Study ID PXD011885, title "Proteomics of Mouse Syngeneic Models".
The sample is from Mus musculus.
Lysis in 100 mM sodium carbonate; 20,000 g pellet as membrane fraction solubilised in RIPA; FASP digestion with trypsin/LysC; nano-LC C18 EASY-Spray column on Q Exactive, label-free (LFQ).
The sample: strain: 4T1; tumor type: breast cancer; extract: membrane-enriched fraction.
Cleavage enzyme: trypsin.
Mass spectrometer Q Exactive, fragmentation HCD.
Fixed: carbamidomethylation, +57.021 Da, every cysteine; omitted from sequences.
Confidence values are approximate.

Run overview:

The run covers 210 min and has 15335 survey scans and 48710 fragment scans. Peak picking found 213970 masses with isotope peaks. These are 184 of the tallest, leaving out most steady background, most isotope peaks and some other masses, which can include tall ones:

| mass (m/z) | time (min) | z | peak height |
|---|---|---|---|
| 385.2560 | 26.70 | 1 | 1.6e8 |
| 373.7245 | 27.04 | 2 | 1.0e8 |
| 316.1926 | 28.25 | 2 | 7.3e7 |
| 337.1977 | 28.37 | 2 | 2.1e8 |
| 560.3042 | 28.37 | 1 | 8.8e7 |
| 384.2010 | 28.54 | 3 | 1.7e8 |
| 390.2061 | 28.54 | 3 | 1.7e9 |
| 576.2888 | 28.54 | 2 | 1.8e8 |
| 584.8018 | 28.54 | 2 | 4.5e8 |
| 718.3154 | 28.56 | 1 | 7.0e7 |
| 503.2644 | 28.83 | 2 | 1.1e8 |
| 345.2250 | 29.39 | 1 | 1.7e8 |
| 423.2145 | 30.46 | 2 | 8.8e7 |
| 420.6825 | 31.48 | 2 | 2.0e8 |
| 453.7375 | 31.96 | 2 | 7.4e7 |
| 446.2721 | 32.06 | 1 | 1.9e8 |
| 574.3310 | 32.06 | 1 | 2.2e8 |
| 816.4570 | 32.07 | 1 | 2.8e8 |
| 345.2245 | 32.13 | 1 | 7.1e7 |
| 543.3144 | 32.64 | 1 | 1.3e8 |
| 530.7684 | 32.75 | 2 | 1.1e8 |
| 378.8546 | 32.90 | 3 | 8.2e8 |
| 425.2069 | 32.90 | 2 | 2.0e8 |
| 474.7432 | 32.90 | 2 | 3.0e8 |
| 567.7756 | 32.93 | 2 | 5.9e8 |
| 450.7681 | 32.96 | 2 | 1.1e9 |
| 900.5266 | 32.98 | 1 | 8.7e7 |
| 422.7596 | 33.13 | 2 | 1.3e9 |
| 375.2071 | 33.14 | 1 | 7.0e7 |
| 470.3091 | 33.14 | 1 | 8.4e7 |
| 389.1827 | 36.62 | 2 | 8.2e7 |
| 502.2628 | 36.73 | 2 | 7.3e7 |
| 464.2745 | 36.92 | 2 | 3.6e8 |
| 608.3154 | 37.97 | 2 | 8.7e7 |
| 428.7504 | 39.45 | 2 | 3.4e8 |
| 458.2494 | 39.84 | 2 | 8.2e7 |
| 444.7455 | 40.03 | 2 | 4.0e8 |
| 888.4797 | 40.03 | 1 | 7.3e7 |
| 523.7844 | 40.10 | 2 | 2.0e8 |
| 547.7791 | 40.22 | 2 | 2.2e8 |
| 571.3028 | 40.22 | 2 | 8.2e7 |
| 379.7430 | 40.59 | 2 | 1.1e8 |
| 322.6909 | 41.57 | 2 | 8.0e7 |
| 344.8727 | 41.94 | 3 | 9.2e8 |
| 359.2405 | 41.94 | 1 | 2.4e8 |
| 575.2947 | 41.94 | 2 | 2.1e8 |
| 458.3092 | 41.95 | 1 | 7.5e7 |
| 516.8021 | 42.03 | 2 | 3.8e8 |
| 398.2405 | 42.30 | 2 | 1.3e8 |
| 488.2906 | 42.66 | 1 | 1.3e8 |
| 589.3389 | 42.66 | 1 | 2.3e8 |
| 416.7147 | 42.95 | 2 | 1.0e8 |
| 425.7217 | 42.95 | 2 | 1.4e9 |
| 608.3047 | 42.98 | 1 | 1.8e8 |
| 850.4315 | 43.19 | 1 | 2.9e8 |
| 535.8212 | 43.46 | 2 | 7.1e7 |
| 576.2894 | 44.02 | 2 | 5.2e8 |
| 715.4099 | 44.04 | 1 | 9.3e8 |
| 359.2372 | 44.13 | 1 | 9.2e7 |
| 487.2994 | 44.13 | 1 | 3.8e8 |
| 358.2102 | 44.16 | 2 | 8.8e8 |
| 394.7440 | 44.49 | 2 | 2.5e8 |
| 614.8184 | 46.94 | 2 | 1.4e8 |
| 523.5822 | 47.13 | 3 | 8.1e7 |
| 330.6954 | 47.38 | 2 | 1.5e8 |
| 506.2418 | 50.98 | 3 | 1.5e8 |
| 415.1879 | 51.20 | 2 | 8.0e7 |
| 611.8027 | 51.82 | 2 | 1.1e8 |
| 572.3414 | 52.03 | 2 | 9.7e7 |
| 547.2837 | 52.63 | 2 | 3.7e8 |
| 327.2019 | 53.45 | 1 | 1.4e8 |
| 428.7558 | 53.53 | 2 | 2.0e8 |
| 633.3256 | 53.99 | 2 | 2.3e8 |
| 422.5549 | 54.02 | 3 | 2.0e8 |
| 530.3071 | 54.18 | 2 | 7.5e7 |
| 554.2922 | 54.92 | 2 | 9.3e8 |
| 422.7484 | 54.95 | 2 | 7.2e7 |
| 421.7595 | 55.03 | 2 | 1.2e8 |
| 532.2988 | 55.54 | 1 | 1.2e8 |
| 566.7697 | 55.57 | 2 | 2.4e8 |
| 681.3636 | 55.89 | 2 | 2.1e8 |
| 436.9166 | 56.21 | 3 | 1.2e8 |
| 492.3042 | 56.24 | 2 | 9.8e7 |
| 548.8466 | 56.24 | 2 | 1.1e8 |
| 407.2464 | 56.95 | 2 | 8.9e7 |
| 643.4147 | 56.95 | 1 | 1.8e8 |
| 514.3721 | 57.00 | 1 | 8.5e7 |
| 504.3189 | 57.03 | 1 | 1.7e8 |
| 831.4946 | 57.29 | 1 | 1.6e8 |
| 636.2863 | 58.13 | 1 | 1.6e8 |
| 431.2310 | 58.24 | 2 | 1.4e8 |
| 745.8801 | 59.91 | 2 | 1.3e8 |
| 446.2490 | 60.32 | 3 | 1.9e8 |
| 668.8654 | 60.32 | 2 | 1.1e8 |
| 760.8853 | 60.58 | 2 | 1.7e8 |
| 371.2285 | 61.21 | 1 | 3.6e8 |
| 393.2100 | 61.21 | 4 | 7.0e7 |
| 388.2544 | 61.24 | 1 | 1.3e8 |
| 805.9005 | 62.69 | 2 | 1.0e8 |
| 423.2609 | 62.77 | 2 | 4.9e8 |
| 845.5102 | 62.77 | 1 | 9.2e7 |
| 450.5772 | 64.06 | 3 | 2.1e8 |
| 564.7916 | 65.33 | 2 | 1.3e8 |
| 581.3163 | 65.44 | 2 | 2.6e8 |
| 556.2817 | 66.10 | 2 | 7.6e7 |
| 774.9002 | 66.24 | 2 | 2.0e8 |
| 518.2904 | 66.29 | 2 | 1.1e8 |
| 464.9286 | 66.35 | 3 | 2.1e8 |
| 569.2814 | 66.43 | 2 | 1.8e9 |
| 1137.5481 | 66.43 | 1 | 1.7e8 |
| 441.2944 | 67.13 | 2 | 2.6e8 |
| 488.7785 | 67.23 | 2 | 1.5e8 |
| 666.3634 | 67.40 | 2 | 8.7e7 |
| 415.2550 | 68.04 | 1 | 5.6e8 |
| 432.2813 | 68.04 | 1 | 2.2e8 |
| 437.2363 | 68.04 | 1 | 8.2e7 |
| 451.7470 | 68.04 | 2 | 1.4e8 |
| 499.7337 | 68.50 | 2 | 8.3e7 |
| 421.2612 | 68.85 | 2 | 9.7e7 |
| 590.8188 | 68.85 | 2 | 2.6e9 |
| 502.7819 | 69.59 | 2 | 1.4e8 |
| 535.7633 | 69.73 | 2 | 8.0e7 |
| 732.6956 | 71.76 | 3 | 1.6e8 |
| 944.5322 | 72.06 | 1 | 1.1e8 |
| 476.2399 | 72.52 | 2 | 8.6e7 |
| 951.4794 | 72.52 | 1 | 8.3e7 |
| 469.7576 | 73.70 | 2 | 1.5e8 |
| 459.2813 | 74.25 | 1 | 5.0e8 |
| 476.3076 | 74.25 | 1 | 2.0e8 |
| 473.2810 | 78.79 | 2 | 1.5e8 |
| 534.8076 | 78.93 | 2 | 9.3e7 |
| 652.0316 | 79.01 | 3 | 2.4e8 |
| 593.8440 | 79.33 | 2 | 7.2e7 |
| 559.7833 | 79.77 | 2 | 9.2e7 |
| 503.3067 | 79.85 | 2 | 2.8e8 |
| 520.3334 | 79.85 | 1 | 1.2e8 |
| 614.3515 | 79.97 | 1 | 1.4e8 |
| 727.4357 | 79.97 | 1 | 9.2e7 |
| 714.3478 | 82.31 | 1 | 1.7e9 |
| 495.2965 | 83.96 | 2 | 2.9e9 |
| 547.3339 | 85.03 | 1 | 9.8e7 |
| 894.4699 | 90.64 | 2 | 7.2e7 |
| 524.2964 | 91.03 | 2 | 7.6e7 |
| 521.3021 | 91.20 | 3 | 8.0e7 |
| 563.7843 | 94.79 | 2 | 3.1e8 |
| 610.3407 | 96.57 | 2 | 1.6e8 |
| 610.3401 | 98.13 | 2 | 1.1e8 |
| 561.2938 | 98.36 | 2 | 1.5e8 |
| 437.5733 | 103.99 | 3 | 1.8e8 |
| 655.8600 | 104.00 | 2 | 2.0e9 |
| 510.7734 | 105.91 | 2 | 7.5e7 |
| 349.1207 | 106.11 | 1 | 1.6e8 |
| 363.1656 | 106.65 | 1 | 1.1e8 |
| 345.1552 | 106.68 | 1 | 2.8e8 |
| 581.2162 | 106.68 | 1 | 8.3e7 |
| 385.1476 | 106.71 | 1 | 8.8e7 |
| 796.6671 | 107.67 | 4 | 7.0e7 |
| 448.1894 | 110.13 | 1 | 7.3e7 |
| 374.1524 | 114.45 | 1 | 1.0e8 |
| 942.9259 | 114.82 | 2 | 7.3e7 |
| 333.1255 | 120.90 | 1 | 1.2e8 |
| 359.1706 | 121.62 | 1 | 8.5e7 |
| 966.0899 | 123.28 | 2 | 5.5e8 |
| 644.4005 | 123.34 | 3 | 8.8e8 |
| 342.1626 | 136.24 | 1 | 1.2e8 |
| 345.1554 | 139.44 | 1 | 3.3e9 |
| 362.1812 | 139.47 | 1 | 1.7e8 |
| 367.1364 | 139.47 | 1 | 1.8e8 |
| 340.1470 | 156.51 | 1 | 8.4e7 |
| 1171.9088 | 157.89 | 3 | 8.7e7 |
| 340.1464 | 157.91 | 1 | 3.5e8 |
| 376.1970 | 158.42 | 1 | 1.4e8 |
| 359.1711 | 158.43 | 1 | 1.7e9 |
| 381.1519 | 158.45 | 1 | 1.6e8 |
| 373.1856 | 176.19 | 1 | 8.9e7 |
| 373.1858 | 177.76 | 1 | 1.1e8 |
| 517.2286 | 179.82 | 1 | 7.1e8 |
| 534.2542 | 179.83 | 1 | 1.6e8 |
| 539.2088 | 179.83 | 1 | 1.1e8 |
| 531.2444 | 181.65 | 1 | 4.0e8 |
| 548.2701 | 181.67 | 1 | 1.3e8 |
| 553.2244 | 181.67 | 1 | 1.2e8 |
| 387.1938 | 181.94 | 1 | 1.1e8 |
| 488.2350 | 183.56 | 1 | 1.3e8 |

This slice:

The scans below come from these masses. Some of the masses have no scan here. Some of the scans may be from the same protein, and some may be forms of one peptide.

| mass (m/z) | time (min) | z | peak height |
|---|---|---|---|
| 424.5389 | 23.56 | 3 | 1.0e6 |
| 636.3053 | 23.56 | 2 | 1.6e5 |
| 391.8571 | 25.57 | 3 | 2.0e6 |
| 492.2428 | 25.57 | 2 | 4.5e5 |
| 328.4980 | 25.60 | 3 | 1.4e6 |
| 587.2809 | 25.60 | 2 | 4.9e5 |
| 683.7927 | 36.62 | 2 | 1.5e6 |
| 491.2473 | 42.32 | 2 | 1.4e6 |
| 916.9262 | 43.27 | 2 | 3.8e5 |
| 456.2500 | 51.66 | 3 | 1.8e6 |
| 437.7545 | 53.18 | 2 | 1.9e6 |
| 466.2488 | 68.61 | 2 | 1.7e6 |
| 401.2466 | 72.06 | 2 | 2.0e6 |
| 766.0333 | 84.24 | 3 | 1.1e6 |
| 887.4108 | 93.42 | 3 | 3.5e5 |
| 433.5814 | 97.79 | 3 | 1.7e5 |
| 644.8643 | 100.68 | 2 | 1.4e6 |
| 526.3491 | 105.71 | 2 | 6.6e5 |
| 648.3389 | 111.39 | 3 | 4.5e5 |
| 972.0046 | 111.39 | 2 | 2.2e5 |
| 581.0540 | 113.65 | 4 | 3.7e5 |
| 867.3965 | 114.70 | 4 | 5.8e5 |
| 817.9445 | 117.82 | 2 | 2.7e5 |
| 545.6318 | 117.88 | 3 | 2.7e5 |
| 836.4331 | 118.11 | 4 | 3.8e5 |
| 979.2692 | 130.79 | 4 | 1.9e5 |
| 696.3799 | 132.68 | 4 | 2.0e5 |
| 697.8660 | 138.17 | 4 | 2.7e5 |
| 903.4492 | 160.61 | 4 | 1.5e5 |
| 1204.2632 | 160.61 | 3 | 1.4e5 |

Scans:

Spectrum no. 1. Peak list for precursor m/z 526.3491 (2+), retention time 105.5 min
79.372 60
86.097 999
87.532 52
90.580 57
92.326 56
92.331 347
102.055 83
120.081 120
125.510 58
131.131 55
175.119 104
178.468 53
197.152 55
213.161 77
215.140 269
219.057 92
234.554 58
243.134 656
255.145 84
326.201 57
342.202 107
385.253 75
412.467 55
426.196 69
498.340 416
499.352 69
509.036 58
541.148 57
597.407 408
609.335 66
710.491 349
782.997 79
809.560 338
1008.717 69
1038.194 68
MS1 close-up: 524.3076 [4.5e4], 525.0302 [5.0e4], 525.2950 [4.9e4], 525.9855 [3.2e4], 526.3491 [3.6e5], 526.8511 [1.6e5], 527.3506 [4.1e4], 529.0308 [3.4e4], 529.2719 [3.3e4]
Peptide: IEVLVLLPR
Confidence in the match: 0.99
From: Atrial natriuretic peptide receptor 3 (Npr3, P70180)
Identified fragments:
* 86.097 = Imm-L/I
* 243.134 = b(2)
* 498.340 = y(4)
* 597.407 = y(5)
* 710.491 = y(6)
* 809.560 = y(7)
* 215.140 = a(2)
* 342.202 = b(3)
* 175.119 = y(1)
* 255.145 = y(2)-NH3
* 102.055 = Imm-E
* 213.161 = int VL
* 385.253 = y(3)

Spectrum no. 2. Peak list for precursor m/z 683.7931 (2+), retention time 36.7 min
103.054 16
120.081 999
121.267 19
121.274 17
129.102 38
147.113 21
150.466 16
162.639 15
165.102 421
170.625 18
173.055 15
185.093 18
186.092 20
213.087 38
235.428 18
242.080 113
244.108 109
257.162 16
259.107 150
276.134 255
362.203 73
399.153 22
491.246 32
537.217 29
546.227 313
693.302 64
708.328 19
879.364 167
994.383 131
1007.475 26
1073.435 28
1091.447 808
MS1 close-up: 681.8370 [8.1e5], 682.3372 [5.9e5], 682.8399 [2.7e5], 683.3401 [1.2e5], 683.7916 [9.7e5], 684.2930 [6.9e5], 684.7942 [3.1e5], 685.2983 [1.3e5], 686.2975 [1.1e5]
Peptide: FQPDGESDESGAK
Confidence in the match: 0.99
From: Pumilio homolog 3 (Pum3, Q8BKS9)
Identified fragments:
* 120.081 = Imm-F
* 1091.447 = y(11)
* 546.227 = y(11)++
* 276.134 = b(2)
* 879.364 = y(9)
* 259.107 = b(2)-NH3
* 994.383 = y(10)
* 362.203 = y(4)
* 693.302 = y(7)
* 213.087 = int PD
* 129.102 = y(1)-H2O
* 491.246 = y(5)
* 537.217 = y(11)-H2O++
* 1073.435 = y(11)-H2O
* 399.153 = int PDGE
* 147.113 = y(1)
* 185.093 = int PD-CO
* 257.162 = y(3)-H2O
* 173.055 = int DG

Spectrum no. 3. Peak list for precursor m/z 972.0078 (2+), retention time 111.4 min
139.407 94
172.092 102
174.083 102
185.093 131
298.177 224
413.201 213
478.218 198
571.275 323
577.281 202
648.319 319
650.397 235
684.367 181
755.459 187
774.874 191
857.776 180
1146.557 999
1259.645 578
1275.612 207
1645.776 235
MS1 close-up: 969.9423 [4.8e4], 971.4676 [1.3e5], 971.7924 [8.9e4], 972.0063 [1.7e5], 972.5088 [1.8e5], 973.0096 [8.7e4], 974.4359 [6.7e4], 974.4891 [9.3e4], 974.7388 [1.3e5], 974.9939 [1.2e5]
Peptide: SPLSDAILGEQALAVTDDK
Confidence in the match: 0.90
From: Transmembrane protein 132A (Tmem132a, Q922P8)
Identified fragments:
* 1146.557 = y(11)
* 1259.645 = y(12)
* 571.275 = b(6)
* 648.319 = y(6)
* 298.177 = b(3)
* 413.201 = int PLSD
* 577.281 = y(5)
* 478.218 = y(4)
* 684.367 = b(7)
* 185.093 = b(2)

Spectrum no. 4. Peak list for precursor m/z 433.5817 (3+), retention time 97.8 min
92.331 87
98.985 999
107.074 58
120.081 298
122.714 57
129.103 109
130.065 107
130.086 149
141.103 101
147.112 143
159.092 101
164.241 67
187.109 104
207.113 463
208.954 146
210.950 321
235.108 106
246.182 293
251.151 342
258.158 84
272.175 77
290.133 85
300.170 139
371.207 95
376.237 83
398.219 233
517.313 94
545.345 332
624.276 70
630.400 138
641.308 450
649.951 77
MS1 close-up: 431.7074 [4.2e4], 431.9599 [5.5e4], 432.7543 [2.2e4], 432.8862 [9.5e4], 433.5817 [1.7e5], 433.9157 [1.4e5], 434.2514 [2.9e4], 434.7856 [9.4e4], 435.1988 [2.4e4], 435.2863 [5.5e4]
Peptide: LHFQDIIWVK
Confidence in the match: 0.99
From: Histone-lysine N-methyltransferase NSD2 (Nsd2, Q8BVE8)
Identified fragments:
* 641.308 = b(5)
* 251.151 = b(2)
* 545.345 = y(4)
* 120.081 = Imm-F
* 246.182 = y(2)
* 398.219 = b(3)
* 130.086 = y(1)-NH3
* 147.112 = y(1)
* 300.170 = int IW
* 129.103 = y(1)-H2O
* 159.092 = Imm-W
* 272.175 = int IW-CO
* 624.276 = b(5)-NH3

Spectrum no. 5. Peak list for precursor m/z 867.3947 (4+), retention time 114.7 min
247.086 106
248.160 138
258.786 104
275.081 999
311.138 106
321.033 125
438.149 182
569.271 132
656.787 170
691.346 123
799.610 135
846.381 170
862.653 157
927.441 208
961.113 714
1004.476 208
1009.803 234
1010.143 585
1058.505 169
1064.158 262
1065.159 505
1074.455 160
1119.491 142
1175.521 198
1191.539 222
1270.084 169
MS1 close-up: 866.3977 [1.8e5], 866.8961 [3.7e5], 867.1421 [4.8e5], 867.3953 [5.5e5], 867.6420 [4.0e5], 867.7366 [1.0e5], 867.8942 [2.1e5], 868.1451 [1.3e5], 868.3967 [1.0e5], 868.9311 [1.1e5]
Peptide: NCYFTLEGVHEVFQEEGLHTSAYNFDETK via the M+2 peak
Confidence in the match: 0.90
From: Atrial natriuretic peptide receptor 3 (Npr3, P70180)
Identified fragments:
* 275.081 = b(2)
* 1010.143 = y(26)+++ M+1
* 1064.158 = y(27)+++
* 1009.803 = y(26)+++
* 1175.521 = y(10)
* 438.149 = b(3)
* 656.787 = y(11)++
* 846.381 = y(22)+++
* 1074.455 = y(9)
* 248.160 = y(2)
* 247.086 = a(2)
* 311.138 = int YF

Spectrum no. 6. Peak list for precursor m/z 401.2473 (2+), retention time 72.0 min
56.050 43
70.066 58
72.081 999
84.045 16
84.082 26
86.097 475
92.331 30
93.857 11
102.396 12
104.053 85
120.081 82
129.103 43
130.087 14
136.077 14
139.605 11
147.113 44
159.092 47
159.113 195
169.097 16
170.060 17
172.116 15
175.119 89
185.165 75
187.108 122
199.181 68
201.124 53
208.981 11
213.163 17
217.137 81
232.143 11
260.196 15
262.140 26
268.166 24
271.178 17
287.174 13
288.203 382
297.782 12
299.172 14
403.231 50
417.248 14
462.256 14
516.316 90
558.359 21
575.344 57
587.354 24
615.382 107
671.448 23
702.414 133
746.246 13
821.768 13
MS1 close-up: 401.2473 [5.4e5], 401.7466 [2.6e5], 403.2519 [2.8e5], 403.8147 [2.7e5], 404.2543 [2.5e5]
Peptide: VSVLDLR
Confidence in the match: 0.98
From: Transmembrane protein 132A (Tmem132a, Q922P8) (or a close relative)
Identified fragments:
* 72.081 = Imm-V
* 86.097 = Imm-L/I
* 288.203 = y(2)
* 159.113 = a(2)
* 702.414 = y(6)
* 187.108 = b(2)
* 615.382 = y(5)
* 516.316 = y(4)
* 175.119 = y(1)
* 403.231 = y(3)
* 268.166 = b(3)-H2O
* 271.178 = y(2)-NH3
* 169.097 = b(2)-H2O

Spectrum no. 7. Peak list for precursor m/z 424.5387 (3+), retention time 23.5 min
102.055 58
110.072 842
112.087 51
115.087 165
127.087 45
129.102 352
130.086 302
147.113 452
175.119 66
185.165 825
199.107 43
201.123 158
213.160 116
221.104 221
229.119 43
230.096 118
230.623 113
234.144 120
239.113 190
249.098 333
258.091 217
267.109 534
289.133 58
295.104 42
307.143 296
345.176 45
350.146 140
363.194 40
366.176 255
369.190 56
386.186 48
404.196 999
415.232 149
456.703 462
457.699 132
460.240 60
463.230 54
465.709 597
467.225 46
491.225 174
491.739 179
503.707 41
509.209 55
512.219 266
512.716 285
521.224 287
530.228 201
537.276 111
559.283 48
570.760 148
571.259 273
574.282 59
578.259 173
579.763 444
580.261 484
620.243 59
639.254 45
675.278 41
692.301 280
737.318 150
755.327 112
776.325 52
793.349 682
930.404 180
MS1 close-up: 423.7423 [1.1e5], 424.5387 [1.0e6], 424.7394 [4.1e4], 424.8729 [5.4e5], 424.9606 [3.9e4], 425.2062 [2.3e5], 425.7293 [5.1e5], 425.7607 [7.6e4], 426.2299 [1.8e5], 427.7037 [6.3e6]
Peptide: IVEHTNSSPCK
Confidence in the match: 0.90
From: Atrial natriuretic peptide receptor 3 (Npr3, P70180)
Identified fragments:
* 404.196 = y(3)
* 110.072 = Imm-H
* 185.165 = a(2)
* 793.349 = y(7)
* 465.709 = y(8)++
* 267.109 = int EH
* 580.261 = y(10)++ M+1
* 456.703 = y(8)-H2O++
* 147.113 = y(1)
* 579.763 = y(10)++
* 129.102 = y(1)-H2O
* 249.098 = int EH-H2O
* 130.086 = y(1)-NH3
* 307.143 = y(2)
* 521.224 = y(9)-H2O++
* 692.301 = y(6)
* 366.176 = int VEH
* 221.104 = int HT-H2O
* 258.091 = int PC
* 530.228 = y(9)++
* 239.113 = int HT
* 930.404 = y(8)
* 491.225 = y(4)
* 578.259 = y(5)
* 201.123 = int VE-CO
* 570.760 = y(10)-H2O++
* 230.096 = int PC-CO
* 213.160 = b(2)
* 102.055 = Imm-E
* 289.133 = y(2)-H2O
* 776.325 = y(7)-NH3
* 386.186 = y(3)-H2O
* 467.225 = int VEHT
* 229.119 = int VE
* 675.278 = y(6)-NH3

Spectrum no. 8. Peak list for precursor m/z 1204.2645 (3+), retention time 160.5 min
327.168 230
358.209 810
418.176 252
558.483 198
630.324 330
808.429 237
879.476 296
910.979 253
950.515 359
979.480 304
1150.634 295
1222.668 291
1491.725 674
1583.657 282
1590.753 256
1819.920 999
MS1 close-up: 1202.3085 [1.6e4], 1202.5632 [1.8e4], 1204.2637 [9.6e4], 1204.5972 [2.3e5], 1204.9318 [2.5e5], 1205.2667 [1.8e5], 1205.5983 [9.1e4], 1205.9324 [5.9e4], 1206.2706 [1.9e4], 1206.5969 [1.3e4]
Peptide: SACVLVSDMLGSATGDVQPAMDAIASLAAAELHPGGK
Confidence in the match: 0.60
Not ruled out: none of these, 0.40
From: Pumilio homolog 3 (Pum3, Q8BKS9), if the peptide is right
Identified fragments:
* 1819.920 = y(19)
* 358.209 = y(4)
* 950.515 = y(10)
* 630.324 = b(6)
* 879.476 = y(9)
* 1150.634 = y(12)
* 418.176 = b(4)
* 808.429 = y(8)

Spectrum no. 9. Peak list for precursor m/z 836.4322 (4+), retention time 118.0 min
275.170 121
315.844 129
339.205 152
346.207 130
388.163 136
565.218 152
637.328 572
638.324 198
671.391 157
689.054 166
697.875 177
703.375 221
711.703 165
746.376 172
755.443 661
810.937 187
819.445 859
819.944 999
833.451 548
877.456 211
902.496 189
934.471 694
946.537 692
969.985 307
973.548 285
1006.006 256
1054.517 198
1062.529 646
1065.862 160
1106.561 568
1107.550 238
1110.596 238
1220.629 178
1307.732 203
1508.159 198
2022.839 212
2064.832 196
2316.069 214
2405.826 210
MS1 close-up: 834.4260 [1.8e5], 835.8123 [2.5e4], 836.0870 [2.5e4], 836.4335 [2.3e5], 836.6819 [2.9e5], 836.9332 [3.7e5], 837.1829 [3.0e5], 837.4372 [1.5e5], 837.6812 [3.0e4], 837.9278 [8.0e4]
Peptide: VDAIHTPVLCLNAADDPFSPVHAFPLQAAQK
Confidence in the match: 0.90
From: Protein ABHD1 (Abhd1, Q9QZC8)
Identified fragments:
* 819.944 = y(15)++ M+1
* 819.445 = y(15)++
* 934.471 = y(17)++
* 946.537 = b(9)
* 755.443 = y(7)
* 1062.529 = y(20)++
* 637.328 = b(6)
* 1106.561 = b(10)
* 833.451 = b(8)
* 969.985 = y(18)++
* 973.548 = y(9)
* 1110.596 = y(10)
* 902.496 = y(8)
* 810.937 = y(15)-NH3++
* 746.376 = y(21)+++
* 388.163 = int CLN
* 346.207 = y(3)
* 275.170 = y(2)

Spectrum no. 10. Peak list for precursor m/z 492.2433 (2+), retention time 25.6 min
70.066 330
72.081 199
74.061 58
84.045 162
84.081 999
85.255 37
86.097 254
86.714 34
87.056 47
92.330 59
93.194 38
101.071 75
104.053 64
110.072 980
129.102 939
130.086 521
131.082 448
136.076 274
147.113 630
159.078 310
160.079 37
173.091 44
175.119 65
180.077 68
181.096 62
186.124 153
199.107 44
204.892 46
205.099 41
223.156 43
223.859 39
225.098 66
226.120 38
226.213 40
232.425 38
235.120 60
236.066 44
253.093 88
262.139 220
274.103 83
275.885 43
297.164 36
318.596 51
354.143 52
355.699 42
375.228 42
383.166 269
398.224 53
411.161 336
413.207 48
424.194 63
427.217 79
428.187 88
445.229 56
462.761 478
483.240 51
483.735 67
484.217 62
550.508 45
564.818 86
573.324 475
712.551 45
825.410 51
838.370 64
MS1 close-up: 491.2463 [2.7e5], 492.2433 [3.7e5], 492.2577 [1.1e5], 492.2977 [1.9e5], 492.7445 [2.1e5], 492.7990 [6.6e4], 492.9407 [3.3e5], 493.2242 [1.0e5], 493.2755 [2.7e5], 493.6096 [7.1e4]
Peptide: SADHPTLDK
Confidence in the match: 0.99
From: Pumilio homolog 3 (Pum3, Q8BKS9)
Identified fragments:
* 84.081 = Imm-K-NH3
* 110.072 = Imm-H
* 129.102 = y(1)-H2O
* 147.113 = y(1)
* 130.086 = y(1)-NH3
* 573.324 = y(5)
* 131.082 = a(2)
* 411.161 = b(4)
* 70.066 = Imm-P
* 159.078 = b(2)
* 383.166 = a(4)
* 86.097 = Imm-L/I
* 262.139 = y(2)
* 253.093 = int DH
* 274.103 = b(3)
* 427.217 = int PTLD
* 483.735 = precursor-NH3++
* 225.098 = int DH-CO
* 181.096 = int PT-H2O
* 235.120 = int HP
* 74.061 = Imm-T
* 825.410 = y(7)
* 483.240 = precursor-H2O++
* 413.207 = y(7)++
* 199.107 = int PT
* 375.228 = y(3)
* 355.699 = y(6)++

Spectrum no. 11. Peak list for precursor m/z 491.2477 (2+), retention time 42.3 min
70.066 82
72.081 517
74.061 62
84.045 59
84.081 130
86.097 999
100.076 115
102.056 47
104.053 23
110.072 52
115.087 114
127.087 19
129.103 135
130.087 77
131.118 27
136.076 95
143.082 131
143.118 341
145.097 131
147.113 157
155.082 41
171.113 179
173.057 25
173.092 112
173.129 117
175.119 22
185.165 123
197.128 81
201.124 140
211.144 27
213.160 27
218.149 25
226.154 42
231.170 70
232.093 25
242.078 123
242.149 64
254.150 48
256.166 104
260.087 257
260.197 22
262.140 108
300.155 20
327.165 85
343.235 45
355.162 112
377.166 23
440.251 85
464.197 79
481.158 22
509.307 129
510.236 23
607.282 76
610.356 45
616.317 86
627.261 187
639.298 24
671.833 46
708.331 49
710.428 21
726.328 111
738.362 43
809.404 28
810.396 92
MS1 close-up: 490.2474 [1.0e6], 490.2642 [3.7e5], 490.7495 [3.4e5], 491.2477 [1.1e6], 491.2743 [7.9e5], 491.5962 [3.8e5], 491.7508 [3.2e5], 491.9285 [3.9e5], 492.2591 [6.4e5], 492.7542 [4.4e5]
Peptide: AALVYSDDK
Confidence in the match: 0.99
From: Atrial natriuretic peptide receptor 3 (Npr3, P70180)
Identified fragments:
* 86.097 = Imm-L/I
* 72.081 = Imm-V
* 627.261 = y(5)
* 147.113 = y(1)
* 129.103 = y(1)-H2O
* 143.082 = b(2)
* 84.081 = Imm-K-NH3
* 185.165 = int LV-CO
* 115.087 = a(2)
* 726.328 = y(6)
* 262.140 = y(2)
* 256.166 = b(3)
* 136.076 = Imm-Y
* 464.197 = y(4)
* 130.087 = y(1)-NH3
* 213.160 = int LV
* 377.166 = y(3)
* 481.158 = int YSDD

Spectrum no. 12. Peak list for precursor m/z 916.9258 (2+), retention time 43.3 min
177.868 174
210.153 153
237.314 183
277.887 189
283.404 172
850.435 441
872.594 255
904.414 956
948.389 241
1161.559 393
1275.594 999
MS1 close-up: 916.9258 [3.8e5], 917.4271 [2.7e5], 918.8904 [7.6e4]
Peptide: GTENGVNGTVTSNGADSPR
Confidence in the match: 0.60
Not ruled out: none of these, 0.40
From: Translocating chain-associated membrane protein 1 (Tram1, Q91V04), if the peptide is right
Identified fragments:
* 1275.594 = y(13)
* 904.414 = y(9)
* 1161.559 = y(12)

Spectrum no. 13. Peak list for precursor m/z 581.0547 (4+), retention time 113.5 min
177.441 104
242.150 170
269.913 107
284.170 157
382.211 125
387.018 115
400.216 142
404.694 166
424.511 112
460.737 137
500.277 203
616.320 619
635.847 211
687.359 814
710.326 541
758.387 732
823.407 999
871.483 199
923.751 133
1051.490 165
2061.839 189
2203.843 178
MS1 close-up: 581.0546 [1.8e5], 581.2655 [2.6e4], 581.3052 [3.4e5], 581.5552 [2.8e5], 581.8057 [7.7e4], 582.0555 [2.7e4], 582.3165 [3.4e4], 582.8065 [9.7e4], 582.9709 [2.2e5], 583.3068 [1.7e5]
Peptide: LASHWDLPMLSAGALAAGFQHK
Confidence in the match: 0.90
From: Atrial natriuretic peptide receptor 3 (Npr3, P70180)
Identified fragments:
* 823.407 = b(7)
* 687.359 = y(6)
* 758.387 = y(7)
* 616.320 = y(5)
* 710.326 = b(6)
* 635.847 = y(13)++
* 500.277 = y(10)++
* 871.483 = y(8)
* 242.150 = int GAL
* 1051.490 = b(9)
* 284.170 = y(2)
* 460.737 = b(8)++

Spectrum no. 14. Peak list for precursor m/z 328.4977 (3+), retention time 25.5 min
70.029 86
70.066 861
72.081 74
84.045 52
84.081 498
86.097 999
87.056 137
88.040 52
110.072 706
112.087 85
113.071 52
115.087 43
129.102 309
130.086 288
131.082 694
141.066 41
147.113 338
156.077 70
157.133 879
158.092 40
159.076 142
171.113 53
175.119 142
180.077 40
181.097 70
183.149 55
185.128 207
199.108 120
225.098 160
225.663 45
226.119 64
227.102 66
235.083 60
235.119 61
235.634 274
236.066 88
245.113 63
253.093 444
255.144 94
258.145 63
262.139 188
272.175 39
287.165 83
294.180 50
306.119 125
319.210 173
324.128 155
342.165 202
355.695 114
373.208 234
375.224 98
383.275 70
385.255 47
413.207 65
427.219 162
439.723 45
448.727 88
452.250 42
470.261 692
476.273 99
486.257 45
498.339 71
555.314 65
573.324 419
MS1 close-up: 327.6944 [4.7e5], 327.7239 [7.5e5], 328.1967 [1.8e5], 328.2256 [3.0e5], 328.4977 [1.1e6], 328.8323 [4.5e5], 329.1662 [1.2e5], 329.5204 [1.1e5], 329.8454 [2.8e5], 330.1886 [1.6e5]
Same neutral mass as scan 10, at another charge and at about the same time. The peaks in common include that scan's b(2), y(1), y(2), y(3), y(5), y(6)++ and y(7)++.
Peptide: SADHPTLDK
Confidence in the match: 0.99
From: Pumilio homolog 3 (Pum3, Q8BKS9)
Identified fragments:
* 86.097 = Imm-L/I
* 70.066 = Imm-P
* 110.072 = Imm-H
* 131.082 = a(2)
* 84.081 = Imm-K-NH3
* 253.093 = int DH
* 573.324 = y(5)
* 147.113 = y(1)
* 129.102 = y(1)-H2O
* 130.086 = y(1)-NH3
* 262.139 = y(2)
* 427.219 = int PTLD
* 225.098 = int DH-CO
* 324.128 = int ADH
* 159.076 = b(2)
* 199.108 = int PT
* 355.695 = y(6)++
* 476.273 = y(4)
* 375.224 = y(3)
* 448.727 = y(8)++
* 287.165 = y(5)++
* 181.097 = int PT-H2O
* 555.314 = y(5)-H2O
* 413.207 = y(7)++
* 245.113 = y(2)-NH3
* 235.119 = int HP
* 171.113 = int PT-CO
* 88.040 = Imm-D
* 439.723 = y(8)-H2O++
* 141.066 = b(2)-H2O

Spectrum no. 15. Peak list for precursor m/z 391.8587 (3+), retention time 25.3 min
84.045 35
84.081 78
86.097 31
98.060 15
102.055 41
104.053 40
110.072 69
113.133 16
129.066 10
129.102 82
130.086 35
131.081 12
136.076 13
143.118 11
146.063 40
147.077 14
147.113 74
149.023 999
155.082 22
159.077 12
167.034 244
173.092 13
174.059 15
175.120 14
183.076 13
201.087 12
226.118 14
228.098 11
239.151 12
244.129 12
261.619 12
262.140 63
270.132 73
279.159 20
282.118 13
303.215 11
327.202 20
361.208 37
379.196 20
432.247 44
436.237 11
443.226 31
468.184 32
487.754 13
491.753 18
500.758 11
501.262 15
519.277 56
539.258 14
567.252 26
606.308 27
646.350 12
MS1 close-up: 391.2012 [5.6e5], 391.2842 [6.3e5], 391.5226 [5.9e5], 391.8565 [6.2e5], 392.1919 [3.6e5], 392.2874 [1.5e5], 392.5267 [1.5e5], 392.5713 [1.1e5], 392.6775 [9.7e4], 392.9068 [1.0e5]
Peptide: [Acetyl]-MESHKPSTSK
Confidence in the match: 0.90
From: Transmembrane protein 126A (Tmem126a, Q9D8Y1)
Identified fragments:
* 129.102 = y(1)-H2O
* 84.081 = Imm-K-NH3
* 147.113 = y(1)
* 110.072 = Imm-H
* 519.277 = y(5)
* 102.055 = Imm-E
* 104.053 = Imm-M
* 146.063 = a(1)
* 130.086 = y(1)-NH3
* 84.045 = Imm-E-H2O
* 491.753 = y(9)-H2O++
* 501.262 = y(5)-H2O
* 174.059 = b(1)
* 500.758 = y(9)++
* 436.237 = y(8)++

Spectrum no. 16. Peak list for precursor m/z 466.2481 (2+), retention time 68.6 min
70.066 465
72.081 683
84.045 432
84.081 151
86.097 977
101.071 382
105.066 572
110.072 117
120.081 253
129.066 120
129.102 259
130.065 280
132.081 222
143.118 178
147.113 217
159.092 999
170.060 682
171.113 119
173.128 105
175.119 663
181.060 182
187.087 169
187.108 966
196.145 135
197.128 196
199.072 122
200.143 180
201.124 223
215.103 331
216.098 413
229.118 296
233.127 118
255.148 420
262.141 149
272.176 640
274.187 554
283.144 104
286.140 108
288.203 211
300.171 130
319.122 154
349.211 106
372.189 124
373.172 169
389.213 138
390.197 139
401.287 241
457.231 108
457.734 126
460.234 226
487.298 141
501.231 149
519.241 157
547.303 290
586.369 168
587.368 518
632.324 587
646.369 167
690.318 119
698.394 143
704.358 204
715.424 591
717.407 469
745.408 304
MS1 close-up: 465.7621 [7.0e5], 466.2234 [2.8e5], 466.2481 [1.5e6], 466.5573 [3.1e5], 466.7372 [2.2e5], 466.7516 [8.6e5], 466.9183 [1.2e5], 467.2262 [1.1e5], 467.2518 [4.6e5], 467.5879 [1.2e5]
Peptide: WLLEQDK
Confidence in the match: 0.99
From: Pumilio homolog 3 (Pum3, Q8BKS9)
Identified fragments:
* 159.092 = Imm-W
* 86.097 = Imm-L/I
* 272.176 = a(2)
* 632.324 = y(5)
* 84.045 = Imm-E-H2O
* 101.071 = Imm-Q
* 745.408 = y(6)
* 129.102 = y(1)-H2O
* 147.113 = y(1)
* 373.172 = y(3)-NH3
* 519.241 = y(4)
* 84.081 = Imm-K-NH3
* 501.231 = y(4)-H2O
* 262.141 = y(2)
* 390.197 = y(3)
* 300.171 = b(2)
* 457.734 = precursor-NH3++
* 372.189 = y(3)-H2O

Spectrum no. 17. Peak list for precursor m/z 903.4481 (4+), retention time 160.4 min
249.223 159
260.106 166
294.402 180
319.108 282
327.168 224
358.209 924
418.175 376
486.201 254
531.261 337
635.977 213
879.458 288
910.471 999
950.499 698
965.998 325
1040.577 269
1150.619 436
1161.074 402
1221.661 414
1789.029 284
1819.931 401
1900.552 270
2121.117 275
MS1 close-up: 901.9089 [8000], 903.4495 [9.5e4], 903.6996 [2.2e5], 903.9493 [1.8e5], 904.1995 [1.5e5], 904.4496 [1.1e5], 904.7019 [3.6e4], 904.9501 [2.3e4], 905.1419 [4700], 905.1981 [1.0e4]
Peptide: SACVLVSDMLGSATGDVQPAMDAIASLAAAELHPGGK
Confidence in the match: 0.90
From: Pumilio homolog 3 (Pum3, Q8BKS9)
Identified fragments:
* 910.471 = y(19)++
* 358.209 = y(4)
* 950.499 = y(10)
* 1150.619 = y(12)
* 1221.661 = y(13)
* 1819.931 = y(19)
* 418.175 = b(4)
* 531.261 = b(5)
* 965.998 = y(20)-NH3++
* 879.458 = y(9)
* 319.108 = b(3)
* 486.201 = int PAMDA
* 260.106 = int CV

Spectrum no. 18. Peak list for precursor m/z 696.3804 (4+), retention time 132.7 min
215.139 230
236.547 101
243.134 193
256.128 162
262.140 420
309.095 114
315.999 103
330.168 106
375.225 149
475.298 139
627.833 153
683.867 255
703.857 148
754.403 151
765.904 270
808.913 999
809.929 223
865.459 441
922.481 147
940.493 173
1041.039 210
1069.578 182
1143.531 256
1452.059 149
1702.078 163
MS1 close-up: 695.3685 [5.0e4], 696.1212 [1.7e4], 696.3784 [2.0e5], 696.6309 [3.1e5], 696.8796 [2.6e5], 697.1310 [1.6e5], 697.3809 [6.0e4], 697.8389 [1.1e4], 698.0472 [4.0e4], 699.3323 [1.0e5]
Peptide: ELLESISPALLSYLQGHTQEVVLDK
Confidence in the match: 0.90
From: Pumilio homolog 3 (Pum3, Q8BKS9)
Identified fragments:
* 808.913 = y(14)++
* 865.459 = y(15)++
* 262.140 = y(2)
* 683.867 = y(12)++
* 215.139 = a(2)
* 1041.039 = b(19)++
* 243.134 = b(2)
* 940.493 = b(9)
* 256.128 = int SPA
* 754.403 = b(7)-H2O
* 375.225 = y(3)
* 922.481 = b(9)-H2O
* 330.168 = int LES

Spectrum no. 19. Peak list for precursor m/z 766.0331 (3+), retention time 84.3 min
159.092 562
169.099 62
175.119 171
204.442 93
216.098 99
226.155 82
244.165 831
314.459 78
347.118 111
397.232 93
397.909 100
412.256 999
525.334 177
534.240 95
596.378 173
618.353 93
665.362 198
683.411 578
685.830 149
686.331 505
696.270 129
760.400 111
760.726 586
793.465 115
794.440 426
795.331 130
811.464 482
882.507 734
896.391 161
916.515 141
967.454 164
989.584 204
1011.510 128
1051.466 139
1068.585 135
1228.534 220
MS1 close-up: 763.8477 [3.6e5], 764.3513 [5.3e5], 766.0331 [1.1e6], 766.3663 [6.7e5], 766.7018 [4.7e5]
Peptide: GMSHPGEVTATCWAQSALPAPK
Confidence in the match: 0.99
From: Transmembrane protein 132A (Tmem132a, Q922P8)
Identified fragments:
* 412.256 = y(4)
* 244.165 = y(2)
* 882.507 = y(9)
* 683.411 = y(7)
* 159.092 = Imm-W
* 811.464 = y(8)
* 794.440 = y(8)-NH3
* 525.334 = y(5)
* 596.378 = y(6)
* 896.391 = b(9)
* 1068.585 = y(10)
* 795.331 = b(8)
* 696.270 = b(7)
* 793.465 = y(8)-H2O
* 347.118 = int CW
* 216.098 = int QS
* 397.232 = y(8)-H2O++
* 226.155 = y(2)-H2O

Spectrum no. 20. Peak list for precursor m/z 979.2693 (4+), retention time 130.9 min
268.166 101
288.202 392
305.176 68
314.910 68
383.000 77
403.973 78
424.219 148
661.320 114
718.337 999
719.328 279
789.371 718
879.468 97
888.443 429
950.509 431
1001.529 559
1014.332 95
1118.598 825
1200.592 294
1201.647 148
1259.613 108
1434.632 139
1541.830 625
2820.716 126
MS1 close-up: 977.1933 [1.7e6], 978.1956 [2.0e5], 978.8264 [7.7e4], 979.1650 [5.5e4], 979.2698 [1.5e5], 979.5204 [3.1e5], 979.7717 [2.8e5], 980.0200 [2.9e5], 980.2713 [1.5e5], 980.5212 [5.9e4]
Peptide: RVEFVTFAPAPPTQPPEEPVGAPAVQSILVAGEEDIR
Confidence in the match: 0.90
From: Transmembrane protein 132A (Tmem132a, Q922P8)
Identified fragments:
* 718.337 = y(6)
* 1118.598 = b(10)
* 789.371 = y(7)
* 1541.830 = b(14)
* 1001.529 = y(9)
* 950.509 = b(8)
* 888.443 = y(8)
* 288.202 = y(2)
* 424.219 = int PPTQ
* 1201.647 = y(11)
* 661.320 = y(5)
* 268.166 = int PAV
* 879.468 = b(7)

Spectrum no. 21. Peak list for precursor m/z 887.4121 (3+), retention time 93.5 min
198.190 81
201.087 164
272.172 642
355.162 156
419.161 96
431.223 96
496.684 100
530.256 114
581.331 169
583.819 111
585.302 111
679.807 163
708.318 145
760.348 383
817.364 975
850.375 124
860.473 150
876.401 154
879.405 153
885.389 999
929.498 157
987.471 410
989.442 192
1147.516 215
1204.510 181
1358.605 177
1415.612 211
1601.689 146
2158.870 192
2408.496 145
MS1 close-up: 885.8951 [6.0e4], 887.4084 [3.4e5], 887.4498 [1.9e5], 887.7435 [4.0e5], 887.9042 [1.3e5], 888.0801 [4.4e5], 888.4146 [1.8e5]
Peptide: AELAYTLEPAGEGPGGCGLGTEEEPR
Confidence in the match: 0.90
From: Transmembrane protein 132A (Tmem132a, Q922P8)
Identified fragments:
* 885.389 = y(18)++
* 817.364 = y(7)
* 272.172 = y(2)
* 987.471 = y(9)
* 760.348 = y(6)
* 1147.516 = y(10)
* 1415.612 = y(14)
* 1204.510 = y(11)
* 1358.605 = y(13)
* 201.087 = b(2)
* 679.807 = y(13)++
* 355.162 = int EPAG
* 876.401 = y(18)-H2O++
* 1601.689 = y(16)
* 708.318 = y(14)++
* 530.256 = y(4)

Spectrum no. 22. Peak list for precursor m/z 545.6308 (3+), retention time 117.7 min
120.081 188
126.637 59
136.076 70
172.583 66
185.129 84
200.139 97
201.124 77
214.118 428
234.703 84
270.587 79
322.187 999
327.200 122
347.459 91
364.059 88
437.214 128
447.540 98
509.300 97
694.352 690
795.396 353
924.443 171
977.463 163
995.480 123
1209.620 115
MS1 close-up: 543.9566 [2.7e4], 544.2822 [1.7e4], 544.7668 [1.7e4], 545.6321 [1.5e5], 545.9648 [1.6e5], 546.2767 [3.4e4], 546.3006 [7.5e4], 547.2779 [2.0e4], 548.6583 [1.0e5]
Peptide: VNIVTLAETGSLDFR
Confidence in the match: 0.99
From: Palmitoyltransferase ZDHHC13 (Zdhhc13, Q9CWU2)
Identified fragments:
* 322.187 = y(2)
* 694.352 = y(6)
* 214.118 = b(2)
* 795.396 = y(7)
* 120.081 = Imm-F
* 924.443 = y(8)
* 977.463 = y(9)-H2O
* 437.214 = y(3)
* 995.480 = y(9)
* 327.200 = b(3)
* 1209.620 = y(11)
* 185.129 = int LA
* 201.124 = int VT

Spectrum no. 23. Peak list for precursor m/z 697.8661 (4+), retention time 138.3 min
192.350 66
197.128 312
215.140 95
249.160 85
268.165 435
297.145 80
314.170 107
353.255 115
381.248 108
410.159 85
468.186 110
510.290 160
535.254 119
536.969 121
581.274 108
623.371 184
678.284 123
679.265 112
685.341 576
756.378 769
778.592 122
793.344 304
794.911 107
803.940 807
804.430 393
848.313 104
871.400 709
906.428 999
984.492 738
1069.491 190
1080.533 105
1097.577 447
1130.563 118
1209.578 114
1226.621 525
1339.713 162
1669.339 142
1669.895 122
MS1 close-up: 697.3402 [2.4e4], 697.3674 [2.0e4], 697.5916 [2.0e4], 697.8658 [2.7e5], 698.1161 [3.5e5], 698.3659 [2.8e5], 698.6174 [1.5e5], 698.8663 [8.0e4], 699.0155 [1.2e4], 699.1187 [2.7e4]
Peptide: NHDTLDPIYLPVALELLDAPEHFR
Confidence in the match: 0.99
From: Transmembrane protein 132A (Tmem132a, Q922P8)
Identified fragments:
* 906.428 = b(8)
* 803.940 = y(14)++
* 756.378 = y(6)
* 984.492 = y(8)
* 871.400 = y(7)
* 685.341 = y(5)
* 1226.621 = y(10)
* 1097.577 = y(9)
* 268.165 = int PVA
* 197.128 = int PV
* 793.344 = b(7)
* 1069.491 = b(9)
* 1339.713 = y(11)
* 510.290 = int PVALE
* 678.284 = b(6)-H2O
* 535.254 = b(9)++
* 1209.578 = y(10)-NH3
* 679.265 = b(6)-NH3
* 468.186 = b(4)
* 581.274 = b(5)
* 381.248 = int LPVA
* 314.170 = int ALE
* 1080.533 = y(9)-NH3
* 215.140 = int TL

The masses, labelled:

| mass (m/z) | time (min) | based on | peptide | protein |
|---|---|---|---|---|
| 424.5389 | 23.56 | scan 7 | IVEHTNSSPCK | Npr3 |
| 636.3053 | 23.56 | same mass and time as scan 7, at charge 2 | IVEHTNSSPCK | Npr3 |
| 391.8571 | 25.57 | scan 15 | [Acetyl]-MESHKPSTSK | Tmem126a |
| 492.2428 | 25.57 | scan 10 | SADHPTLDK | Pum3 |
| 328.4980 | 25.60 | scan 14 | SADHPTLDK | Pum3 |
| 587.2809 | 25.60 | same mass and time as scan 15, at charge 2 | [Acetyl]-MESHKPSTSK | Tmem126a |
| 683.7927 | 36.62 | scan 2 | FQPDGESDESGAK | Pum3 |
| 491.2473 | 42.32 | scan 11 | AALVYSDDK | Npr3 |
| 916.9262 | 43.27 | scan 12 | GTENGVNGTVTSNGADSPR (uncertain) | Tram1, if the peptide is right |
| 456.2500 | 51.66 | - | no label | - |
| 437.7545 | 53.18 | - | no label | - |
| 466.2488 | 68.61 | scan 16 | WLLEQDK | Pum3 |
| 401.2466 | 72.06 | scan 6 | VSVLDLR | Tmem132a (or a close relative) |
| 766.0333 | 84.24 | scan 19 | GMSHPGEVTATCWAQSALPAPK | Tmem132a |
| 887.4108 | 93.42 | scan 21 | AELAYTLEPAGEGPGGCGLGTEEEPR | Tmem132a |
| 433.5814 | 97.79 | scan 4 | LHFQDIIWVK | Nsd2 |
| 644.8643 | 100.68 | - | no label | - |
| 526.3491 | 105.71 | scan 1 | IEVLVLLPR | Npr3 |
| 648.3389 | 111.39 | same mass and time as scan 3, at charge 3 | SPLSDAILGEQALAVTDDK | Tmem132a |
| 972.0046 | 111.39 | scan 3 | SPLSDAILGEQALAVTDDK | Tmem132a |
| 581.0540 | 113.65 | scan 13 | LASHWDLPMLSAGALAAGFQHK | Npr3 |
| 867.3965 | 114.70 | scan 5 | NCYFTLEGVHEVFQEEGLHTSAYNFDETK via the M+2 peak | Npr3 |
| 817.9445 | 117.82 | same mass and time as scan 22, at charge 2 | VNIVTLAETGSLDFR | Zdhhc13 |
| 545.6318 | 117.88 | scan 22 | VNIVTLAETGSLDFR | Zdhhc13 |
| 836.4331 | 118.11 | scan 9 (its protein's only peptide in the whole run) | VDAIHTPVLCLNAADDPFSPVHAFPLQAAQK | Abhd1 (rests on one peptide) |
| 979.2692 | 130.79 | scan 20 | RVEFVTFAPAPPTQPPEEPVGAPAVQSILVAGEEDIR | Tmem132a |
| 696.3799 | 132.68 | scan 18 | ELLESISPALLSYLQGHTQEVVLDK | Pum3 |
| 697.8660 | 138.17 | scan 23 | NHDTLDPIYLPVALELLDAPEHFR | Tmem132a |
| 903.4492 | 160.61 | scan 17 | SACVLVSDMLGSATGDVQPAMDAIASLAAAELHPGGK | Pum3 |
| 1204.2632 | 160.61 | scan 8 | SACVLVSDMLGSATGDVQPAMDAIASLAAAELHPGGK (uncertain) | Pum3, if the peptide is right |

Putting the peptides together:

- Scans 1, 5, 7, 11 and 13: 5 peptides of Atrial natriuretic peptide receptor 3 (Npr3, P70180). These scans cover residues 48-56, 141-162, 195-203, 207-235 and 459-469 of its 536 residues.
- Scans 2, 10, 14, 16, 17 and 18: 5 peptides of Pumilio homolog 3 (Pum3, Q8BKS9). These scans cover residues 93-105, 284-292, 480-541 and 559-565 of its 647 residues. Scan 8 may belong here too.
- Scans 3, 6, 19, 20, 21 and 23: 6 peptides of Transmembrane protein 132A (Tmem132a, Q922P8). These scans cover residues 33-56, 199-224, 610-635, 649-670 and 957-993 of its 1018 residues. 1 of the peptides could also come from a close relative.